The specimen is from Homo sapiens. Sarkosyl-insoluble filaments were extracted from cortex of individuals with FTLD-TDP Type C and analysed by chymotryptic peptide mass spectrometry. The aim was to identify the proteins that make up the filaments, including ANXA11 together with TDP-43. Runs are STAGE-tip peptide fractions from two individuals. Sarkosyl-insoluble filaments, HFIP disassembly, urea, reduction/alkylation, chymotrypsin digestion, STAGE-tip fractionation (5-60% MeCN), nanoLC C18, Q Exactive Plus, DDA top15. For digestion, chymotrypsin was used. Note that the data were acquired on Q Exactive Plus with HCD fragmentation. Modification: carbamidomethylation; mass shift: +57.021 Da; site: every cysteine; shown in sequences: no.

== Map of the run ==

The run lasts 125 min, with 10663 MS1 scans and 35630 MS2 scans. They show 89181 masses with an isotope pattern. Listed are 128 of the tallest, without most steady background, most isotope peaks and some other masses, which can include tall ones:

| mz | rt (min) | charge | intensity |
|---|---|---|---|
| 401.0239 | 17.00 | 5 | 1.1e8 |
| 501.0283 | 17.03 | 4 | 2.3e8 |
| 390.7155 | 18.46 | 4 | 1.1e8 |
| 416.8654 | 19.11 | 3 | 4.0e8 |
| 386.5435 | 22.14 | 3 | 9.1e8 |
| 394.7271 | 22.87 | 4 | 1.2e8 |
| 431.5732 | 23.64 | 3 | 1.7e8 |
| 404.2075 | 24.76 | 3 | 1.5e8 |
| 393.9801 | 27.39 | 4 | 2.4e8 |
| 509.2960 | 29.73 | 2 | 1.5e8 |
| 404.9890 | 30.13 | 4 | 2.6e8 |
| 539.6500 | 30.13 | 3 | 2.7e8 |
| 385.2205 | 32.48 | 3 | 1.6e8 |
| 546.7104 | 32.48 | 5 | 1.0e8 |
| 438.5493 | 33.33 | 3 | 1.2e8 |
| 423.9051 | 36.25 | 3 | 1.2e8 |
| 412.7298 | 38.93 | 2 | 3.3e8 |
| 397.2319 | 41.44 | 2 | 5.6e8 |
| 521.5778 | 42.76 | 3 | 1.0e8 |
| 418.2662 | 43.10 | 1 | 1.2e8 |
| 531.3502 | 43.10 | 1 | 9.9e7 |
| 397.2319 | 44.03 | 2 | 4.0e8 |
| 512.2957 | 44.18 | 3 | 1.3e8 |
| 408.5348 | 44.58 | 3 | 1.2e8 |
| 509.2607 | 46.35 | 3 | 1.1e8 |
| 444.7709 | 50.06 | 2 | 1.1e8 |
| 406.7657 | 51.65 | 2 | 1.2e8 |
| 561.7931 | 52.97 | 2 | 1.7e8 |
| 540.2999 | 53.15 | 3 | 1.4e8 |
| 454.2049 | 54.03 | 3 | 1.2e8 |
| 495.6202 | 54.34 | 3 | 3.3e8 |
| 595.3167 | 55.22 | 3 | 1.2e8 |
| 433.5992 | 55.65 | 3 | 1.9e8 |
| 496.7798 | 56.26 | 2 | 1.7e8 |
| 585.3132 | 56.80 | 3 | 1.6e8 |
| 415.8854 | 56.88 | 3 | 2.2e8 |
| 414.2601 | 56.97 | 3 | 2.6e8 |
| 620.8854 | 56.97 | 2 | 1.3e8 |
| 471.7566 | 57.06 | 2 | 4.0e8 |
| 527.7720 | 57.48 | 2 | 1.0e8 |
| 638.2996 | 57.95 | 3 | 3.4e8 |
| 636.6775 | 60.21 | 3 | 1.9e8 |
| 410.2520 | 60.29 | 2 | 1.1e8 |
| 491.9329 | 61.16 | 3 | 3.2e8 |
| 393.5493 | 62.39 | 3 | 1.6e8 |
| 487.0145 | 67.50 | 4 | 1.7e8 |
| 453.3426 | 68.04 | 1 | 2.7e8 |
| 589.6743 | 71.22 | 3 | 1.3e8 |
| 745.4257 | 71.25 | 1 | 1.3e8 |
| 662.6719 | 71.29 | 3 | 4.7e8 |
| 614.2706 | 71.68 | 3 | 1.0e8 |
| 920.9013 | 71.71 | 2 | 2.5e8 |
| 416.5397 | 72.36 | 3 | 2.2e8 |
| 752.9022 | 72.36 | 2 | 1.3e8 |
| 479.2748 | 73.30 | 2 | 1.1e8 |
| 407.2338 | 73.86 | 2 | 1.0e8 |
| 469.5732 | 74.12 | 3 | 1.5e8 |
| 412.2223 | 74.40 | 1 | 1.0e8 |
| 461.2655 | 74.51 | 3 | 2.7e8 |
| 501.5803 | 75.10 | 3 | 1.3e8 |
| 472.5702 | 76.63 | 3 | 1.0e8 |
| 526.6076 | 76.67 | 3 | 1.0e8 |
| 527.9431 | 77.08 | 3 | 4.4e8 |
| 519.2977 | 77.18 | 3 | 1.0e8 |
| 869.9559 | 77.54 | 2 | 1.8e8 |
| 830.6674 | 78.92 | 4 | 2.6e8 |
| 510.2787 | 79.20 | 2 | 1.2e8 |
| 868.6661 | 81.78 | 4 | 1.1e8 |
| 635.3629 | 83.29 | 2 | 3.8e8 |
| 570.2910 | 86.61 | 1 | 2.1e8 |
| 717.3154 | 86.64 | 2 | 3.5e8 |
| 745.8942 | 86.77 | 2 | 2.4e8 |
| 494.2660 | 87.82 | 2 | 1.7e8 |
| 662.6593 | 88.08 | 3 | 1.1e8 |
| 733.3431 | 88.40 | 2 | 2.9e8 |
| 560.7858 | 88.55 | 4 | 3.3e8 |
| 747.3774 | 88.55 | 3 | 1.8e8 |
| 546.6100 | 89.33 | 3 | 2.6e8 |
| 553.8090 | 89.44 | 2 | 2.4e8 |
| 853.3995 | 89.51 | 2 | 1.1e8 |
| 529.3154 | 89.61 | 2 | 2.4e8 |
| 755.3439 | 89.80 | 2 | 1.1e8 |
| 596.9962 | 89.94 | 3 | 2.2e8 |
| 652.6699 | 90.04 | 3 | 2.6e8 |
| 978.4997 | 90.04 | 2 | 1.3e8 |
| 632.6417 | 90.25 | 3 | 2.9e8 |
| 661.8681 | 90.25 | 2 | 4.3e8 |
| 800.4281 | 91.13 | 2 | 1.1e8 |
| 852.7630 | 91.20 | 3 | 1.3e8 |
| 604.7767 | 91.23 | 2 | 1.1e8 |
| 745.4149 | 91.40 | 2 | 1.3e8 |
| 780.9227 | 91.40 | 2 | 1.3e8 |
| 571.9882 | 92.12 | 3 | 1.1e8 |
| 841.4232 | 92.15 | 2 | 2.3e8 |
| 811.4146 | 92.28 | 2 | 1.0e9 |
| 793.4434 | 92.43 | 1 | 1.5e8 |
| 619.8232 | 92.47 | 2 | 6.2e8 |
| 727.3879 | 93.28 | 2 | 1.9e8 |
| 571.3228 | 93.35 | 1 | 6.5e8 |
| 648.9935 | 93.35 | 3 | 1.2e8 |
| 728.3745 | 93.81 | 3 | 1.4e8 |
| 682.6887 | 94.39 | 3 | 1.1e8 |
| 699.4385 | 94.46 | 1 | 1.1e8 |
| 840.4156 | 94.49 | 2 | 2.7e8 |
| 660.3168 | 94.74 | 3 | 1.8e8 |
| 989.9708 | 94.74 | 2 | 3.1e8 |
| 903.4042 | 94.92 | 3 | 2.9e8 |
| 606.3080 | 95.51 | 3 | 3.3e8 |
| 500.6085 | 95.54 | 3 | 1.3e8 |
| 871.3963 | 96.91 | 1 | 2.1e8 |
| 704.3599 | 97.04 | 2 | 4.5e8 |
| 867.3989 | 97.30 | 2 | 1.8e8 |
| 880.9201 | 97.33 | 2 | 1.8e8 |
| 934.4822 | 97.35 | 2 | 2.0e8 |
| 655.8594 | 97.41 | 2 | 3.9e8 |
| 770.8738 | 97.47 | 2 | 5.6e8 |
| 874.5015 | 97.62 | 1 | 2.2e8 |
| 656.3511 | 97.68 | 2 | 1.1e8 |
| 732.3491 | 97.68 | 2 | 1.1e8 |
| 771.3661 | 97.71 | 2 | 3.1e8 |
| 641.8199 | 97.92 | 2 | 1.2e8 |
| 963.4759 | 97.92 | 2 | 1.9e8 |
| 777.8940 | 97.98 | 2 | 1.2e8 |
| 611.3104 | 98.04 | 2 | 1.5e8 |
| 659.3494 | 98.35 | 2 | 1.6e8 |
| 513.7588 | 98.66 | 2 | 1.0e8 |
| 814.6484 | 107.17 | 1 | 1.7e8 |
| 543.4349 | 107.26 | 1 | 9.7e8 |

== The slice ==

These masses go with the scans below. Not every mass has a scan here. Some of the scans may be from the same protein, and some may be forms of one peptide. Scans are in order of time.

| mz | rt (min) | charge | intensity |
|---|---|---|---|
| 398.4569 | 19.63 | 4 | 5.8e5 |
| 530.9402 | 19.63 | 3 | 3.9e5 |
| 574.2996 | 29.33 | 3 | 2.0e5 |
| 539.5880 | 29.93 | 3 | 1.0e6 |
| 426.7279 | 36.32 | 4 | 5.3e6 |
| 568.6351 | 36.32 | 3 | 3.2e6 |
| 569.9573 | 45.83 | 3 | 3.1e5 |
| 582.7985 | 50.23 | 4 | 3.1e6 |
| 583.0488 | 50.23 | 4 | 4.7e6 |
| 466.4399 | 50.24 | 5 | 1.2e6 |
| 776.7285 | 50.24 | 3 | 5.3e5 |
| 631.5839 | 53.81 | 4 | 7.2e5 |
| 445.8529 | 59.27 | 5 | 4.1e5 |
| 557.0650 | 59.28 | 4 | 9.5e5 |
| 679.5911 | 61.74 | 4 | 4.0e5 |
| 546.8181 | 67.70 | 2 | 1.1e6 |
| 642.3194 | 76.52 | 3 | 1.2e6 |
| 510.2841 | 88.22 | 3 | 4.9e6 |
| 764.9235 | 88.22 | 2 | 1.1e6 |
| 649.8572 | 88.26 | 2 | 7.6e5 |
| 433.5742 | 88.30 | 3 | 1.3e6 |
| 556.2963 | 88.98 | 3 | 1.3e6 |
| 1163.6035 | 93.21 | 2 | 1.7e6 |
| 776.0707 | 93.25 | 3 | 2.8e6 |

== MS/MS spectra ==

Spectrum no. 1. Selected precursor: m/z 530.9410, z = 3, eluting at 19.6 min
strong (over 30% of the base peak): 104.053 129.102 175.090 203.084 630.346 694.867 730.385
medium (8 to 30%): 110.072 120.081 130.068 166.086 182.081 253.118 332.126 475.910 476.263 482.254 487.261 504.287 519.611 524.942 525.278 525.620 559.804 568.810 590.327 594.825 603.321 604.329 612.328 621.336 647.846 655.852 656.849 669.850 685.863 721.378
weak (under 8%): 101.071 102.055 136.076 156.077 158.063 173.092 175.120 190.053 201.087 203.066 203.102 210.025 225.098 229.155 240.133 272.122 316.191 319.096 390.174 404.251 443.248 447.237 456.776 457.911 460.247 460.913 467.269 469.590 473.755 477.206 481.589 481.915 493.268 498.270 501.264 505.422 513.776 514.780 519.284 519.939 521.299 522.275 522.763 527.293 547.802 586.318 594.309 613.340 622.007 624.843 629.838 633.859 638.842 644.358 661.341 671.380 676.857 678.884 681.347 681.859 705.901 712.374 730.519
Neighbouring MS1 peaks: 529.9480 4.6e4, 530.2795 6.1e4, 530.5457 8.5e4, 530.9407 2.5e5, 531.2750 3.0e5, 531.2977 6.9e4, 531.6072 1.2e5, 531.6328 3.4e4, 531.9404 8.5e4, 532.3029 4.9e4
Proposed peptides:
#1 MAEAEKRVKASHSF 95%
From: Beta-soluble NSF attachment protein (NAPB, Q9H115)
Peak labels:
- 102.055: imm(E)
- 104.053: imm(M)
- 110.072: imm(H)
- 120.081: imm(F)
- 166.086: y1
- 173.092: AE-28 internal
- 175.090: a2
- 201.087: AE internal
- 203.084: b2
- 225.098: SH internal
- 253.118: y2
- 272.122: AEA internal
- 332.126: b3
- 390.174: y3
- 477.206: y4
- 487.261: y13^3
- 513.776: b9-17^2
- 521.299: y9-18^2
- 586.318: y10-17^2
- 594.825: y10^2
- 621.336: y11-18^2
- 630.346: y11^2
- 661.341: b12-17^2
- 669.850: b12^2
- 685.863: y12-18^2
- 694.867: y12^2
- 721.378: y13-18^2
- 730.385: y13^2

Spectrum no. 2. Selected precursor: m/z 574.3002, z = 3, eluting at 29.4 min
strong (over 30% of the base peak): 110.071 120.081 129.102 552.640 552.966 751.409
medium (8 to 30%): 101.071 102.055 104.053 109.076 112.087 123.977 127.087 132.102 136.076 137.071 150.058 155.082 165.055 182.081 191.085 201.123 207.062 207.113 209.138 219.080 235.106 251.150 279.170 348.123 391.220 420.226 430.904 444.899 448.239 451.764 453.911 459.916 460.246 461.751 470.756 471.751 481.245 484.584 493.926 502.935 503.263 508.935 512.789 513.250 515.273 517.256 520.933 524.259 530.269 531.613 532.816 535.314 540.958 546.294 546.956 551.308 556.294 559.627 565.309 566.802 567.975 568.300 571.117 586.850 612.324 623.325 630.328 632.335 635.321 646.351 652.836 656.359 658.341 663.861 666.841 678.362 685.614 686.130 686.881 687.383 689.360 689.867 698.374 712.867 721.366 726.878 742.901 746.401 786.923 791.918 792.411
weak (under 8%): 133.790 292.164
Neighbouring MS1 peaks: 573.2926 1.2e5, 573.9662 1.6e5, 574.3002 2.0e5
Proposed peptides:
#1 M(+15.99)AEAEKRVKASHSFL picked at isotope +1 99%
From: Beta-soluble NSF attachment protein (NAPB, Q9H115)
Peak labels:
- 102.055: imm(E)
- 104.053: imm(M)
- 110.071: imm(H)
- 112.087: imm(R-17)
- 120.081: imm(F)
- 132.102: y1
- 155.082: b2-64
- 191.085: a2
- 219.080: b2
- 279.170: y2
- 348.123: b3
- 503.263: y4
- 586.850: y10^2
- 686.881: y12^2
- 687.383: y12^2+i
- 721.366: b13^2
- 742.901: y13-17^2
- 751.409: y13^2
- 786.923: y14^2

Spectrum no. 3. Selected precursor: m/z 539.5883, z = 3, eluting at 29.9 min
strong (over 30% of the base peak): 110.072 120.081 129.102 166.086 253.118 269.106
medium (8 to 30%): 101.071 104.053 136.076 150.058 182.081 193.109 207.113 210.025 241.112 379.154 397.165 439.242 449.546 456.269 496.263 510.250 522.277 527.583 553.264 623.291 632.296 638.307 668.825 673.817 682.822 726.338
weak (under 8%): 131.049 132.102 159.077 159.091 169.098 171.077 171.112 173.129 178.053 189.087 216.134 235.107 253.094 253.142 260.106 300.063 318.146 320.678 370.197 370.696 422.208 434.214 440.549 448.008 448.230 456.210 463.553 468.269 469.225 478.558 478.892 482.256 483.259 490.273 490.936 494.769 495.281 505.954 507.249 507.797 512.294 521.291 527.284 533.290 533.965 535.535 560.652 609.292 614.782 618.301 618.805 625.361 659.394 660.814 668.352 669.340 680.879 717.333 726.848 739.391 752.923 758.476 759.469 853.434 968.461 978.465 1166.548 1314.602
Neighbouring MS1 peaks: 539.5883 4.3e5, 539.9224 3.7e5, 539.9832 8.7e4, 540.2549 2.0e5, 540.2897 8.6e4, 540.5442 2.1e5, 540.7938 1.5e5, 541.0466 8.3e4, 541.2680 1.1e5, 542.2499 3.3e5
Proposed peptides:
#1 HMQLQSKHDSATSF 99%
From: Beta-soluble NSF attachment protein (NAPB, Q9H115)
Peak labels:
- 101.071: imm(Q)
- 104.053: imm(M)
- 110.072: imm(H)
- 120.081: imm(F)
- 159.077: SA internal
- 166.086: y1
- 171.077: TS-18 internal
- 189.087: TS internal
- 216.134: SK internal
- 235.107: y2-18
- 241.112: a2
- 253.094: HD internal
- 253.118: y2
- 260.106: MQ internal
- 269.106: b2
- 379.154: b3-18
- 397.165: b3
- 482.256: a4
- 510.250: b4
- 553.264: b9^2
- 623.291: b11-18^2
- 632.296: b11^2
- 638.307: b5
- 673.817: b12-18^2
- 682.822: b12^2
- 717.333: b13-18^2
- 726.338: b13^2
- 853.434: b7

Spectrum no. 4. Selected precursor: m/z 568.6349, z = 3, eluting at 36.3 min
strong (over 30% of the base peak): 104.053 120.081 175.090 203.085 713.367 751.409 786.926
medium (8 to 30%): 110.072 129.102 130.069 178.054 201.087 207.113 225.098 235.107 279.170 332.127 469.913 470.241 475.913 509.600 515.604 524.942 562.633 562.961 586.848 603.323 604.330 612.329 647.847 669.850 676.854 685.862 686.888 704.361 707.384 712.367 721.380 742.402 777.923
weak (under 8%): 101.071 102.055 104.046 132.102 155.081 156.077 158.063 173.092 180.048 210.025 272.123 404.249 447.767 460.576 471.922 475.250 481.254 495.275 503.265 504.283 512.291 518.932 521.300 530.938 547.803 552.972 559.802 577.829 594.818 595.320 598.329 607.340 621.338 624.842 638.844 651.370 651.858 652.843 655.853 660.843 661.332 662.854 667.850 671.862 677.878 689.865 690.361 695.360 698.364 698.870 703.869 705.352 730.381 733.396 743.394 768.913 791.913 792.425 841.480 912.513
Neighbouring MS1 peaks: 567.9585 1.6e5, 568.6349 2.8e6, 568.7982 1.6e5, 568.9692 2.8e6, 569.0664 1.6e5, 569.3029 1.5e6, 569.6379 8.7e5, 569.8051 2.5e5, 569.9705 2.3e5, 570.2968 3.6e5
Compared with scan 1, this peptide measures about 113.08 Da heavier. Shared peaks include that scan's b2, b3 and b12^2. Moved by the same mass, divided by the ion's charge: that scan's y1 to 279.170 (y2 here), y3 to 503.265 (y4 here), y10^2 to 651.370 (y11^2 here), y11^2 to 686.888 (y12^2 here), y12^2 to 751.409 (y13^2 here).
Proposed peptides:
#1 MAEAEKRVKASHSFL 99%
From: Beta-soluble NSF attachment protein (NAPB, Q9H115)
Peak labels:
- 102.055: imm(E)
- 104.053: imm(M)
- 110.072: imm(H)
- 120.081: imm(F)
- 132.102: y1
- 173.092: AE-28 internal
- 175.090: a2
- 201.087: AE internal
- 203.085: b2
- 207.113: SF-28 internal
- 225.098: SH internal
- 235.107: SF internal
- 272.123: AEA internal
- 279.170: y2
- 332.127: b3
- 503.265: y4
- 562.633: precursor-18^3
- 562.961: precursor-17^3
- 586.848: y10^2
- 651.370: y11^2
- 660.843: b12-18^2
- 661.332: y6
- 669.850: b12^2
- 677.878: y12-18^2
- 686.888: y12^2
- 704.361: b13-18^2
- 713.367: b13^2
- 742.402: y13-18^2
- 751.409: y13^2
- 777.923: y14-18^2
- 786.926: y14^2

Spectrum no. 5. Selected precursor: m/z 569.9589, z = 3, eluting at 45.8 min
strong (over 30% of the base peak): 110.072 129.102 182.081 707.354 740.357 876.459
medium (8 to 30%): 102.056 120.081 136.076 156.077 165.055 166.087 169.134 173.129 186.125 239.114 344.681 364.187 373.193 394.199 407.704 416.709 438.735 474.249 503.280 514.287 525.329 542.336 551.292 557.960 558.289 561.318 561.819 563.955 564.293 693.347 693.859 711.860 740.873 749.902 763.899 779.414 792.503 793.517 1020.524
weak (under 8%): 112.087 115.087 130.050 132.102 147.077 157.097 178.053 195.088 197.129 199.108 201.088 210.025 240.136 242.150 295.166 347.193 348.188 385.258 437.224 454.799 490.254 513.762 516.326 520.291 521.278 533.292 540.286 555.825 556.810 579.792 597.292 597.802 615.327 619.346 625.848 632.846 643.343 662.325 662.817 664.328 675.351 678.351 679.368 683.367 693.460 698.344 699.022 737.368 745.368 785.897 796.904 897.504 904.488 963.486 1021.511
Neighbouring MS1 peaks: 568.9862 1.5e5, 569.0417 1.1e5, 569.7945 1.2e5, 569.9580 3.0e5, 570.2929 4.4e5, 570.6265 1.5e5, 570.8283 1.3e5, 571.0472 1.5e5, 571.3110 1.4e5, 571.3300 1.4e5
Proposed peptides:
#1 HTQLAHGSPTGRIEGF 99%
From: PDZ domain-containing protein GIPC1 (GIPC1, O14908)
Peak labels:
- 102.056: imm(E)
- 110.072: imm(H)
- 112.087: imm(R-17)
- 120.081: imm(F)
- 166.087: y1
- 239.114: b2
- 344.681: b6^2
- 364.187: b7-18^2
- 373.193: b7^2
- 407.704: b8-18^2
- 416.709: b8^2
- 438.735: y8^2
- 533.292: b5-18
- 551.292: b5
- 563.955: precursor-18^3
- 564.293: precursor-18^3+i
- 678.351: y6
- 745.368: b7
- 779.414: y7
- 785.897: y15^2
- 876.459: y8
- 963.486: y9
- 1020.524: y10

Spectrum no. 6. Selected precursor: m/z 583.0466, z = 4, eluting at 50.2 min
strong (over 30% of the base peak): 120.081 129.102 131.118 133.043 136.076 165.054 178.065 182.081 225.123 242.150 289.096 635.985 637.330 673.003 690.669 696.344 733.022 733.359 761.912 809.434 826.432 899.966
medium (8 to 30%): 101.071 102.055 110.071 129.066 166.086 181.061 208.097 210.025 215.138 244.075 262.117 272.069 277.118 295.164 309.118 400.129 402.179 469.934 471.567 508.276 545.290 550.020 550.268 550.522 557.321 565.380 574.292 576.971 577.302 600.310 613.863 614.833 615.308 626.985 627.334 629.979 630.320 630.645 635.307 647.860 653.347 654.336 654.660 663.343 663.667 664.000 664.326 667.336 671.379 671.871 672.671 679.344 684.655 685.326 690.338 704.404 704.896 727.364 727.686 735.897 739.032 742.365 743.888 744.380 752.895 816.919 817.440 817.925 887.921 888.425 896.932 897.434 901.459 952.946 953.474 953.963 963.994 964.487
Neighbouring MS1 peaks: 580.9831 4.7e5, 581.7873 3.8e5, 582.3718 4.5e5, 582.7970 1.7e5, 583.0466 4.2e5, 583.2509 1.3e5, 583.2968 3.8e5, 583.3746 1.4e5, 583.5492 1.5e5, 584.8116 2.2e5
Proposed peptides:
#1 IQCQFEDLNKRKDTKEIY picked at isotope +1 99%
From: Guanine nucleotide-binding protein G(i) subunit alpha-1 (GNAI1, P63096)
Peak labels:
- 101.071: imm(Q)
- 102.055: imm(E)
- 120.081: imm(F)
- 133.043: imm(C(cam))
- 136.076: imm(Y)
- 182.081: y1
- 225.123: b2-17
- 242.150: b2
- 295.164: y2
- 402.179: b3
- 469.934: y11^3
- 508.276: y12^3
- 600.310: y14^3
- 647.860: y10^2
- 653.347: y5
- 696.344: y16^3
- 704.404: y11^2
- 739.032: y17^3
- 761.912: y12^2
- 817.925: y13-17^2
- 826.432: y13^2
- 899.966: y14^2
- 963.994: y15^2
- 964.487: y15^2+i

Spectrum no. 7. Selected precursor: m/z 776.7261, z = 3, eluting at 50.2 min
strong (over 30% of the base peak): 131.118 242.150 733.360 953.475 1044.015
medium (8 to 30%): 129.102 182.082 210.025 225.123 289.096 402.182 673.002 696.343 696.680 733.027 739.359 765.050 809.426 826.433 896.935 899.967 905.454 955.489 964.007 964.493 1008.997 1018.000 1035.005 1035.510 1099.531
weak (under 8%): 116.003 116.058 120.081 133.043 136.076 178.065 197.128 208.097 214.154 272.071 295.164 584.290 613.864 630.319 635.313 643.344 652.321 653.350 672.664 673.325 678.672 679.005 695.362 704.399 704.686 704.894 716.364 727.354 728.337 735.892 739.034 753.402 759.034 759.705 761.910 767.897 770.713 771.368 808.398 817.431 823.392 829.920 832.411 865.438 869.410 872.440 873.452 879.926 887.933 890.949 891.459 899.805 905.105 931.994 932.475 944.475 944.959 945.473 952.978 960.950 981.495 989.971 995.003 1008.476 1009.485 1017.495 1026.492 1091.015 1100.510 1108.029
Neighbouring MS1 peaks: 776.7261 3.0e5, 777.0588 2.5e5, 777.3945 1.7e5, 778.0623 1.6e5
Proposed peptides:
#1 IQCQFEDLNKRKDTKEIY 99%
From: Guanine nucleotide-binding protein G(i) subunit alpha-1 (GNAI1, P63096)
Peak labels:
- 120.081: imm(F)
- 133.043: imm(C(cam))
- 136.076: imm(Y)
- 182.082: y1
- 214.154: a2
- 225.123: b2-17
- 242.150: b2
- 289.096: QC internal
- 295.164: y2
- 402.182: b3
- 653.350: y5
- 696.343: y16^3
- 696.680: y16^3+i
- 704.399: y11^2
- 739.034: y17^3
- 753.402: y12-17^2
- 761.910: y12^2
- 770.713: precursor-18^3
- 817.431: y13-18^2
- 826.433: y13^2
- 879.926: b14-18^2
- 890.949: y14-18^2
- 891.459: y14-17^2
- 899.967: y14^2
- 944.475: b15-17^2
- 952.978: b15^2
- 955.489: y15-17^2
- 964.007: y15^2
- 1008.997: b16-17^2
- 1017.495: b16^2
- 1018.000: b16^2+i
- 1035.005: y16-18^2
- 1035.510: y16-17^2
- 1044.015: y16^2
- 1099.531: y17-17^2
- 1108.029: y17^2

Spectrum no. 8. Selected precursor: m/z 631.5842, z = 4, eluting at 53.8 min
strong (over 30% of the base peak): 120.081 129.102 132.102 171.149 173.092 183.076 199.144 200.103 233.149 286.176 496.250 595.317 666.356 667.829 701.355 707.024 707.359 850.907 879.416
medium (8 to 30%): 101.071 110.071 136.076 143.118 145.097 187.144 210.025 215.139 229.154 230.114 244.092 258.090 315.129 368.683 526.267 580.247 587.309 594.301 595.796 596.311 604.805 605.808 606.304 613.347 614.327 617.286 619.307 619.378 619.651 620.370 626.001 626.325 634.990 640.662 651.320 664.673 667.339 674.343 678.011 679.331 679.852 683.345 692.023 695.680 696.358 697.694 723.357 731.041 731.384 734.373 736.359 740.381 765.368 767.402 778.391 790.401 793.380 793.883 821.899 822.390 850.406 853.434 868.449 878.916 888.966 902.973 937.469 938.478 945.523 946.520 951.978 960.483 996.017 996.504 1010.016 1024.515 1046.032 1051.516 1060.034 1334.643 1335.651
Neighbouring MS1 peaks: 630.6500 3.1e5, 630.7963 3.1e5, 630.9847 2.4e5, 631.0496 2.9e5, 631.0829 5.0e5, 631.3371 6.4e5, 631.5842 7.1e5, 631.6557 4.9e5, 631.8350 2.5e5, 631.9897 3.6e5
Proposed peptides:
#1 AQDGAHVVVSSRKQQNVDQAVATL picked at isotope +2 99%
From: Dehydrogenase/reductase SDR family member 4 (DHRS4, Q9BTZ2)
Peak labels:
- 101.071: imm(Q)
- 110.071: imm(H)
- 132.102: y1
- 183.076: b2-17
- 200.103: b2
- 215.139: y2-18
- 233.149: y2
- 244.092: DGA internal
- 286.176: y3-18
- 315.129: b3
- 580.247: b6
- 595.796: b12-17^2
- 640.662: b18^3
- 683.345: b19^3
- 707.024: b20^3
- 707.359: b20^3+i
- 778.391: b8
- 853.434: b16^2
- 902.973: b17^2
- 951.978: b18-17^2
- 960.483: b18^2
- 1024.515: b19^2
- 1051.516: b11
- 1060.034: b20^2

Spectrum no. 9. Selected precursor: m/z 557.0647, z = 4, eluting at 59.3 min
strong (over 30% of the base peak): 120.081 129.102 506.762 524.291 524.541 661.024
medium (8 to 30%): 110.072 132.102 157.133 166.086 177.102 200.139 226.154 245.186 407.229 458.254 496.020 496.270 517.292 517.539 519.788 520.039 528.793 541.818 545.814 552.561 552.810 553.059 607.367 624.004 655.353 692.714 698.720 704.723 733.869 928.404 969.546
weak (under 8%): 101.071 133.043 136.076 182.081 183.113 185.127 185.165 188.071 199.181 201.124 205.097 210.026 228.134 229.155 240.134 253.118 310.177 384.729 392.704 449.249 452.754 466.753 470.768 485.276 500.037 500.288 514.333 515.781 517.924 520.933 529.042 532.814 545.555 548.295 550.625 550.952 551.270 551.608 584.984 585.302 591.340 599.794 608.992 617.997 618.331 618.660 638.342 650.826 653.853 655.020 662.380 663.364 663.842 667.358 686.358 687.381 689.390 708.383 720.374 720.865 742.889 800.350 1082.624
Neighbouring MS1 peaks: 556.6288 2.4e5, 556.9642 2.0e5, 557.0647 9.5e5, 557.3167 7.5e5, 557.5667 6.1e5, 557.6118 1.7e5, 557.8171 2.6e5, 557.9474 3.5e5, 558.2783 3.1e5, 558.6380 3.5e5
Proposed peptides:
#1 IDRNLREDGEKAAREVKLL 99%
From: Guanine nucleotide-binding protein G(i) subunit alpha-1 (GNAI1, P63096)
Peak labels:
- 132.102: y1
- 201.124: a2
- 245.186: y2
- 384.729: b6^2
- 449.249: b7^2
- 500.037: y17^4
- 500.288: y17^4+i
- 506.762: b8^2
- 514.333: y9^2
- 528.793: y18^4
- 529.042: y18^4+i
- 552.561: precursor-18^4
- 552.810: precursor-17^4
- 553.059: precursor-17^4+i
- 585.302: b15^3
- 599.794: b10^2
- 607.367: y11^2
- 618.331: b16^3
- 618.660: b16^3+i
- 661.024: b17^3
- 663.842: b11^2
- 698.720: b18^3
- 704.723: y18^3

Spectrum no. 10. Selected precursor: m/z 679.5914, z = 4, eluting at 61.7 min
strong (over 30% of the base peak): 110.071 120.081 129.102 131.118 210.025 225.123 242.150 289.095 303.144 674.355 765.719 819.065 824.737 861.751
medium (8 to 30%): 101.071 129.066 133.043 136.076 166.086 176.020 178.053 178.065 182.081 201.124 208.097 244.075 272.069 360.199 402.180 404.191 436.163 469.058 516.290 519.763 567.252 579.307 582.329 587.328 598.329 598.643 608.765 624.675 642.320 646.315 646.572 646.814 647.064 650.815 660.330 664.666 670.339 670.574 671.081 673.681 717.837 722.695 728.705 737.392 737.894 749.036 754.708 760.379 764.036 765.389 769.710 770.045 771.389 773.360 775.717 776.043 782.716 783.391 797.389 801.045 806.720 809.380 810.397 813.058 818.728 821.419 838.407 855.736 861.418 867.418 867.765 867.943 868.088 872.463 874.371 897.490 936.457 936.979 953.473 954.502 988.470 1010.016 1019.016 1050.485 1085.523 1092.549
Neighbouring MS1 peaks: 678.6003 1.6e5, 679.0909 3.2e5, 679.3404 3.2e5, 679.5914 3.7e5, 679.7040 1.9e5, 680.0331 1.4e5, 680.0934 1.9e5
Proposed peptides:
#1 IQCQFEDLNKRKDTKEIYTHF picked at isotope +2 99%
From: Guanine nucleotide-binding protein G(i) subunit alpha-1 (GNAI1, P63096)
Peak labels:
- 101.071: imm(Q)
- 110.071: imm(H)
- 120.081: imm(F)
- 133.043: imm(C(cam))
- 136.076: imm(Y)
- 166.086: y1
- 225.123: b2-17
- 242.150: b2
- 303.144: y2
- 402.180: b3
- 404.191: y3
- 436.163: CQF internal
- 519.763: y8^2
- 567.252: y4
- 598.329: y14^3
- 650.815: y20^4
- 728.705: y17^3
- 771.389: y18^3
- 809.380: y6
- 824.737: y19^3
- 838.407: b13^2
- 867.418: y20^3
- 954.502: y15^2
- 1010.016: y16-18^2
- 1019.016: y16^2
- 1092.549: y17^2

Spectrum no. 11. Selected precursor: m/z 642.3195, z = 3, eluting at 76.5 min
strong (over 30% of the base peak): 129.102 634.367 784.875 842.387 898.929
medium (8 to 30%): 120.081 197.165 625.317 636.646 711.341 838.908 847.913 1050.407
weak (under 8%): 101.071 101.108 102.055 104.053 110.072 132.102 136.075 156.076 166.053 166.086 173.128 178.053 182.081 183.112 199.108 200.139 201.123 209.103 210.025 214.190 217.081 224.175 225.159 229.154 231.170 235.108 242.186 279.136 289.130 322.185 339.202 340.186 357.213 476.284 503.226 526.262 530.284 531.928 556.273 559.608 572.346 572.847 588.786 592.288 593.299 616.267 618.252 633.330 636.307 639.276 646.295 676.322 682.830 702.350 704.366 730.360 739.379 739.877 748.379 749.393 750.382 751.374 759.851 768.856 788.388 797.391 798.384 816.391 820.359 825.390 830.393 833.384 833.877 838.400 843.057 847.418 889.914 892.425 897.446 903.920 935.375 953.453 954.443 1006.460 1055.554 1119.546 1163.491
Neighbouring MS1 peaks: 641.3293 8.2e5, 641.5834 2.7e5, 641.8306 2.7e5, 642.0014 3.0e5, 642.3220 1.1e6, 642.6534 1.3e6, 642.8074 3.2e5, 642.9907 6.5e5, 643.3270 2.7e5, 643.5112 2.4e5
Proposed peptides:
#1 KIDFGDSARADDARQLF 99%
From: Guanine nucleotide-binding protein G(i) subunit alpha-1 (GNAI1, P63096)
Peak labels:
- 101.071: imm(Q)
- 101.108: a1
- 120.081: imm(F)
- 166.086: y1
- 214.190: a2
- 224.175: b2-18
- 225.159: b2-17
- 242.186: b2
- 339.202: b3-18
- 340.186: b3-17
- 357.213: b3
- 588.786: b11^2
- 625.317: y11^2
- 634.367: y5
- 636.646: precursor-17^3
- 646.295: b12^2
- 676.322: b6
- 682.830: y12^2
- 711.341: y13^2
- 749.393: y6
- 784.875: y14^2
- 816.391: b8-18
- 833.384: y15-18^2
- 833.877: y15-17^2
- 842.387: y15^2
- 898.929: y16^2

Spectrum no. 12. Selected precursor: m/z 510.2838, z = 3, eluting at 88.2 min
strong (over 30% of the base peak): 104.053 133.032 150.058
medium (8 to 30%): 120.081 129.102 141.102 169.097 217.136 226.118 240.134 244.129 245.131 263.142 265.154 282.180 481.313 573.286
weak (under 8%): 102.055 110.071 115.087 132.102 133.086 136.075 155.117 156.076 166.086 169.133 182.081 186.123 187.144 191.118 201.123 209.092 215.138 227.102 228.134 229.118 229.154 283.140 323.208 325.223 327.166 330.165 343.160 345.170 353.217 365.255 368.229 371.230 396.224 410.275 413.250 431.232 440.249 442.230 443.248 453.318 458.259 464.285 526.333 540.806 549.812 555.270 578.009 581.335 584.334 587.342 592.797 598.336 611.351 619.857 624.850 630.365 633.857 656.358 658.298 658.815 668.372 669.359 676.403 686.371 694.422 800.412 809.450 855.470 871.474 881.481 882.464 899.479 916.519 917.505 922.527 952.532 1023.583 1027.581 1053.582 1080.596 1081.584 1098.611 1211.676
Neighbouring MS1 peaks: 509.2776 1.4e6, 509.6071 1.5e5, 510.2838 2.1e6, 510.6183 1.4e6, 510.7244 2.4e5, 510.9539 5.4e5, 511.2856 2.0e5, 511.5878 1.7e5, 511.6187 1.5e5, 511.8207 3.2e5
Proposed peptides:
#1 DKTLDINVKAPALM 98%
From: Dehydrogenase/reductase SDR family member 4 (DHRS4, Q9BTZ2) (or a close relative)
Peak labels:
- 104.053: imm(M)
- 141.102: AP-28 internal
- 150.058: y1
- 169.097: AP internal
- 187.144: TL-28 internal
- 201.123: LD-28 internal
- 215.138: TL internal
- 226.118: b2-18
- 227.102: b2-17
- 228.134: IN internal
- 229.118: LD internal
- 240.134: APA internal
- 244.129: b2
- 245.131: y2-18
- 263.142: y2
- 282.180: PAL internal
- 327.166: b3-18
- 330.165: TLD internal
- 343.160: DIN internal
- 353.217: APAL internal
- 368.229: KAPA internal
- 413.250: NVKA internal
- 431.232: y4
- 440.249: b4-18
- 442.230: DINV internal
- 443.248: TLDI internal
- 458.259: b4
- 540.806: b10-18^2
- 549.812: b10^2
- 555.270: b5-18
- 573.286: b5
- 598.336: b11^2
- 624.850: b12-18^2
- 630.365: y6
- 633.857: b12^2
- 686.371: b6
- 800.412: b7
- 881.481: b8-18
- 882.464: b8-17
- 899.479: b8
- 1027.581: b9
- 1053.582: y10-18
- 1080.596: b10-18
- 1081.584: b10-17
- 1098.611: b10

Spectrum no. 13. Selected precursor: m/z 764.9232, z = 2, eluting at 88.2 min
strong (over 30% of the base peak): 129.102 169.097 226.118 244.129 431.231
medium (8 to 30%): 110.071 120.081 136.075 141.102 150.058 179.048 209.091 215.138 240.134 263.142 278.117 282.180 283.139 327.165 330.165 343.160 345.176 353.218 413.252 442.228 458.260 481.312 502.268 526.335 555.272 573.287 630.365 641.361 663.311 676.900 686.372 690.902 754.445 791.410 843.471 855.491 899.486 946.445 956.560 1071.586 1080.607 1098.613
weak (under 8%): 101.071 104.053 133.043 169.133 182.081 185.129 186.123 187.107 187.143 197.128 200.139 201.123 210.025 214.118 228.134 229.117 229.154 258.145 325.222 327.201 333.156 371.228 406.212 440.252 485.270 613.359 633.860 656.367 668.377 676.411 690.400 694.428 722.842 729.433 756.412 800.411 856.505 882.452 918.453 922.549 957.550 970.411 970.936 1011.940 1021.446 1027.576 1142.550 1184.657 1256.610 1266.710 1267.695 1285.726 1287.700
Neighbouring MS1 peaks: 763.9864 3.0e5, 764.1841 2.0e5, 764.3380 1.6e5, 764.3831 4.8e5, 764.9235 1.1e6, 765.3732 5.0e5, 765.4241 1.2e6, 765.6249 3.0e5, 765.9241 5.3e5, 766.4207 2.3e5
Same neutral mass as scan 12, at another charge and at about the same time. Recurring here: scan 12's b8, b9, b10, b12^2, y1, y2, y4 and y6.
Proposed peptides:
#1 DKTLDINVKAPALM 99%
From: Dehydrogenase/reductase SDR family member 4 (DHRS4, Q9BTZ2) (or a close relative)
Peak labels:
- 104.053: imm(M)
- 141.102: AP-28 internal
- 150.058: y1
- 169.097: AP internal
- 185.129: AL internal
- 186.123: NV-28 internal
- 187.143: TL-28 internal
- 197.128: TL-18 internal
- 200.139: KA internal
- 201.123: LD-28 internal
- 214.118: NV internal
- 215.138: TL internal
- 226.118: b2-18
- 228.134: IN internal
- 229.117: LD internal
- 240.134: APA internal
- 244.129: b2
- 263.142: y2
- 282.180: PAL internal
- 327.165: b3-18
- 327.201: INV internal
- 330.165: TLD internal
- 343.160: DIN internal
- 345.176: b3
- 353.218: APAL internal
- 413.252: NVKA internal
- 431.231: y4
- 440.252: b4-18
- 442.228: DINV internal
- 458.260: b4
- 502.268: y5
- 555.272: b5-18
- 573.287: b5
- 630.365: y6
- 633.860: b12^2
- 686.372: b6
- 690.400: b13^2
- 690.902: b13^2+i
- 729.433: y7
- 756.412: precursor-17^2
- 800.411: b7
- 843.471: y8
- 882.452: b8-17
- 899.486: b8
- 956.560: y9
- 1027.576: b9
- 1071.586: y10
- 1080.607: b10-18
- 1098.613: b10
- 1184.657: y11
- 1266.710: b12
- 1267.695: y12-18
- 1285.726: y12

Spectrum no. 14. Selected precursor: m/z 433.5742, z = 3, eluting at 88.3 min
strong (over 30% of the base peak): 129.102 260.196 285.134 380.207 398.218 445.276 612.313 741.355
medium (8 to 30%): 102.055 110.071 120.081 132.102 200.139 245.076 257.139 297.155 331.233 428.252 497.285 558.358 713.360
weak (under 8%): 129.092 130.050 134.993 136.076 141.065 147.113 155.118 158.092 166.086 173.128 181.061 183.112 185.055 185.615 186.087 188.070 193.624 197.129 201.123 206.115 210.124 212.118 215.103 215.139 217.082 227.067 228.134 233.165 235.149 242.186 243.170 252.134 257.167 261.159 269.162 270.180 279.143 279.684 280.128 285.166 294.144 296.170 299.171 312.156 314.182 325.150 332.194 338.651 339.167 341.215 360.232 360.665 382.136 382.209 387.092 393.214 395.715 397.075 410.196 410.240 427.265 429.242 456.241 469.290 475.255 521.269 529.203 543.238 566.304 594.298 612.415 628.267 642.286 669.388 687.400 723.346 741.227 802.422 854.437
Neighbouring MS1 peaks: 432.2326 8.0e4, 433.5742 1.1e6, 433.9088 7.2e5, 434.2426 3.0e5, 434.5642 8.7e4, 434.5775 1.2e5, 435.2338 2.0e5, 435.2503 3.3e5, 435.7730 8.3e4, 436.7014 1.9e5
Proposed peptides:
#1 HFIVDELNAKL 99%
From: Beta-soluble NSF attachment protein (NAPB, Q9H115)
Peak labels:
- 102.055: imm(E)
- 110.071: imm(H)
- 120.081: imm(F)
- 132.102: y1
- 158.092: NA-28 internal
- 186.087: NA internal
- 200.139: AK internal
- 215.103: VD internal
- 217.082: DE-28 internal
- 227.067: DE-18 internal
- 228.134: LN internal
- 233.165: FI-28 internal
- 242.186: y2-18
- 243.170: y2-17
- 245.076: DE internal
- 257.139: a2
- 260.196: y2
- 261.159: FI internal
- 279.684: y5^2
- 285.134: b2
- 299.171: LNA internal
- 314.182: NAK internal
- 331.233: y3
- 380.207: b3-18
- 398.218: b3
- 427.265: y4-18
- 428.252: y4-17
- 445.276: y4
- 469.290: a4
- 475.255: FIVD internal
- 497.285: b4
- 558.358: y5
- 594.298: b5-18
- 612.313: b5
- 669.388: y6-18
- 687.400: y6
- 713.360: a6
- 723.346: b6-18
- 741.355: b6
- 802.422: y7
- 854.437: b7

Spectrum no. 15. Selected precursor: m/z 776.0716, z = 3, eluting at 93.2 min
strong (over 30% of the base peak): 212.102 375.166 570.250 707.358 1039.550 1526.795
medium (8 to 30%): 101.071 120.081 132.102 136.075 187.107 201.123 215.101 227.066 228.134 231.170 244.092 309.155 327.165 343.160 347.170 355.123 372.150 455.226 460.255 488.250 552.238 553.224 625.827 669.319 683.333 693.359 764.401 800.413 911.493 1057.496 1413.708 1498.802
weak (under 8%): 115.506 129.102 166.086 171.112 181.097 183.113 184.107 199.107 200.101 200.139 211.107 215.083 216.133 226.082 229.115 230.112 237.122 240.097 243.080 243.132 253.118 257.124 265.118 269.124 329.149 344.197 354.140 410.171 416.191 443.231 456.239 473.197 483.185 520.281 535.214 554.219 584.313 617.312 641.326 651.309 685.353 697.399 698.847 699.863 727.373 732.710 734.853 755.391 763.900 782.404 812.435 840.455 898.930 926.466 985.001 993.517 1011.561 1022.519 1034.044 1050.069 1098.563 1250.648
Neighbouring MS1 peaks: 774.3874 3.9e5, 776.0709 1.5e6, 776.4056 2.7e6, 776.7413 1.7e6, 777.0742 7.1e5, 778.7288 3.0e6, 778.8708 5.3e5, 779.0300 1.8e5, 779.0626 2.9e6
Proposed peptides:
#1 LNDLDRIAQPNYIPTQQDVL 99%
From: Guanine nucleotide-binding protein G(i) subunit alpha-1 (GNAI1, P63096)
Peak labels:
- 101.071: imm(Q)
- 132.102: y1
- 136.075: imm(Y)
- 200.139: a2
- 211.107: b2-17
- 228.134: b2
- 231.170: y2
- 309.155: PTQ-18 internal
- 327.165: PTQ internal
- 343.160: b3
- 372.150: QQD internal
- 375.166: PNY internal
- 455.226: PTQQ internal
- 456.239: b4
- 473.197: TQQD internal
- 488.250: PNYI internal
- 520.281: b9^2
- 570.250: PTQQD internal
- 617.312: b11-17^2
- 625.827: b11^2
- 669.319: PTQQDV internal
- 685.353: y6-18
- 698.847: b12-17^2
- 707.358: b12^2
- 727.373: b6
- 755.391: b13-17^2
- 763.900: b13^2
- 764.401: b13^2+i
- 782.404: y7-18
- 800.413: y7
- 840.455: b7
- 911.493: b8
- 1011.561: a9
- 1022.519: b9-17
- 1039.550: b9
- 1250.648: b11
- 1413.708: b12
- 1498.802: a13
- 1526.795: b13

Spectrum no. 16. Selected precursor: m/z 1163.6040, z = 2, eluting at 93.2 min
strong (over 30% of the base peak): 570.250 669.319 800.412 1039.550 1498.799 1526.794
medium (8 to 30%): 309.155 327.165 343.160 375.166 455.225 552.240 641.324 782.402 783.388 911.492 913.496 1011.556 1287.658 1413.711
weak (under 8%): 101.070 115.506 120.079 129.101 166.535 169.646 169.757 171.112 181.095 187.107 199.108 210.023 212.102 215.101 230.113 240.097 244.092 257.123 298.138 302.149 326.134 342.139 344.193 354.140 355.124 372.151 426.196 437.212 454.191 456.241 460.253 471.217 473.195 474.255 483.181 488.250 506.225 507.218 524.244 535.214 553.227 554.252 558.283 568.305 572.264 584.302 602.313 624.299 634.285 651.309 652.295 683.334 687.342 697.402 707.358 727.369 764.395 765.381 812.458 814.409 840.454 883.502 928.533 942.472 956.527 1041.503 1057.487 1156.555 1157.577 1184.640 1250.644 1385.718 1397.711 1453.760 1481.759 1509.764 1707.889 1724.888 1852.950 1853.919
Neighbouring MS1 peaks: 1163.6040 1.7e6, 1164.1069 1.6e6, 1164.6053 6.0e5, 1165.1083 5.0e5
Same neutral mass as scan 15, in a different charge state and at about the same time. Recurring here: that scan's b7, b8, b9, b11, b12, b12^2, b13 and y7.
Proposed peptides:
#1 LNDLDRIAQPNYIPTQQDVL 99%
From: Guanine nucleotide-binding protein G(i) subunit alpha-1 (GNAI1, P63096)
Peak labels:
- 101.070: imm(Q)
- 171.112: PT-28 internal
- 181.095: PT-18 internal
- 187.107: DV-28 internal
- 199.108: PT internal
- 212.102: PN internal
- 215.101: DV internal
- 230.113: TQ internal
- 244.092: QD internal
- 257.123: QQ internal
- 309.155: PTQ-18 internal
- 326.134: b3-17
- 327.165: PTQ internal
- 343.160: b3
- 372.151: QQD internal
- 375.166: PNY internal
- 455.225: PTQQ internal
- 456.241: b4
- 471.217: QQDV internal
- 473.195: TQQD internal
- 474.255: y4
- 488.250: PNYI internal
- 570.250: PTQQD internal
- 584.302: y5-18
- 602.313: y5
- 669.319: PTQQDV internal
- 707.358: b12^2
- 727.369: b6
- 782.402: y7-18
- 783.388: y7-17
- 800.412: y7
- 812.458: a7
- 840.454: b7
- 883.502: a8
- 911.492: b8
- 913.496: y8
- 1011.556: a9
- 1039.550: b9
- 1250.644: b11
- 1287.658: y11
- 1385.718: a12
- 1397.711: y12-18
- 1413.711: b12
- 1498.799: a13
- 1509.764: b13-17
- 1526.794: b13
- 1724.888: b15
- 1852.950: b16
- 1853.919: y16-17

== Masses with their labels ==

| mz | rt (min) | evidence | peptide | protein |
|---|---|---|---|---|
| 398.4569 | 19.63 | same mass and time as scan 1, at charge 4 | MAEAEKRVKASHSF | NAPB |
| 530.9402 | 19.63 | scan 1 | MAEAEKRVKASHSF | NAPB |
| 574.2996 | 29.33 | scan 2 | M(+15.99)AEAEKRVKASHSFL picked at isotope +1 | NAPB |
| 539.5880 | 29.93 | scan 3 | HMQLQSKHDSATSF | NAPB |
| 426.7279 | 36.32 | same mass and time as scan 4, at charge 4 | MAEAEKRVKASHSFL | NAPB |
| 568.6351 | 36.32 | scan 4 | MAEAEKRVKASHSFL | NAPB |
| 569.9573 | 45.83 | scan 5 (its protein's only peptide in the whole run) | HTQLAHGSPTGRIEGF | GIPC1 (rests on one peptide) |
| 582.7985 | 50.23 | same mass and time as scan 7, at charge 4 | IQCQFEDLNKRKDTKEIY | GNAI1 |
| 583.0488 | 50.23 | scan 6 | IQCQFEDLNKRKDTKEIY picked at isotope +1 | GNAI1 |
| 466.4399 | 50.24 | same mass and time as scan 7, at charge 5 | IQCQFEDLNKRKDTKEIY | GNAI1 |
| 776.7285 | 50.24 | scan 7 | IQCQFEDLNKRKDTKEIY | GNAI1 |
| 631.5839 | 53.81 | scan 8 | AQDGAHVVVSSRKQQNVDQAVATL picked at isotope +2 | DHRS4 |
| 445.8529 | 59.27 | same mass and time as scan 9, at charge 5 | IDRNLREDGEKAAREVKLL | GNAI1 |
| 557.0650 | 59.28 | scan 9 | IDRNLREDGEKAAREVKLL | GNAI1 |
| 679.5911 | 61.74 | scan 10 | IQCQFEDLNKRKDTKEIYTHF picked at isotope +2 | GNAI1 |
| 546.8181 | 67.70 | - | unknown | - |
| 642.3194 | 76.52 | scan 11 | KIDFGDSARADDARQLF | GNAI1 |
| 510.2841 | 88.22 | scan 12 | DKTLDINVKAPALM | DHRS4 (or a close relative) |
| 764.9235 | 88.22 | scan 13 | DKTLDINVKAPALM | DHRS4 (or a close relative) |
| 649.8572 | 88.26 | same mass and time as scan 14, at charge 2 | HFIVDELNAKL | NAPB |
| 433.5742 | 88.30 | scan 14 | HFIVDELNAKL | NAPB |
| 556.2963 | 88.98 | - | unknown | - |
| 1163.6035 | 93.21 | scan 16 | LNDLDRIAQPNYIPTQQDVL | GNAI1 |
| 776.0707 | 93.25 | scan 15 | LNDLDRIAQPNYIPTQQDVL | GNAI1 |

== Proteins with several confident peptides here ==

- Scans 1, 2, 3, 4 and 14: 4 peptides of Beta-soluble NSF attachment protein (NAPB, Q9H115). These scans cover residues 14-28, 72-85 and 213-223 of its 298 residues.
- Scans 6, 7, 9, 10, 11, 15 and 16: 5 peptides of Guanine nucleotide-binding protein G(i) subunit alpha-1 (GNAI1, P63096). These scans cover residues 19-37, 92-108, 156-175 and 303-323 of its 354 residues.
- Scans 8, 12 and 13: 2 peptides of Dehydrogenase/reductase SDR family member 4 (DHRS4, Q9BTZ2). These scans cover residues 53-76 and 135-148 of its 278 residues. 1 of the peptides could also come from a close relative.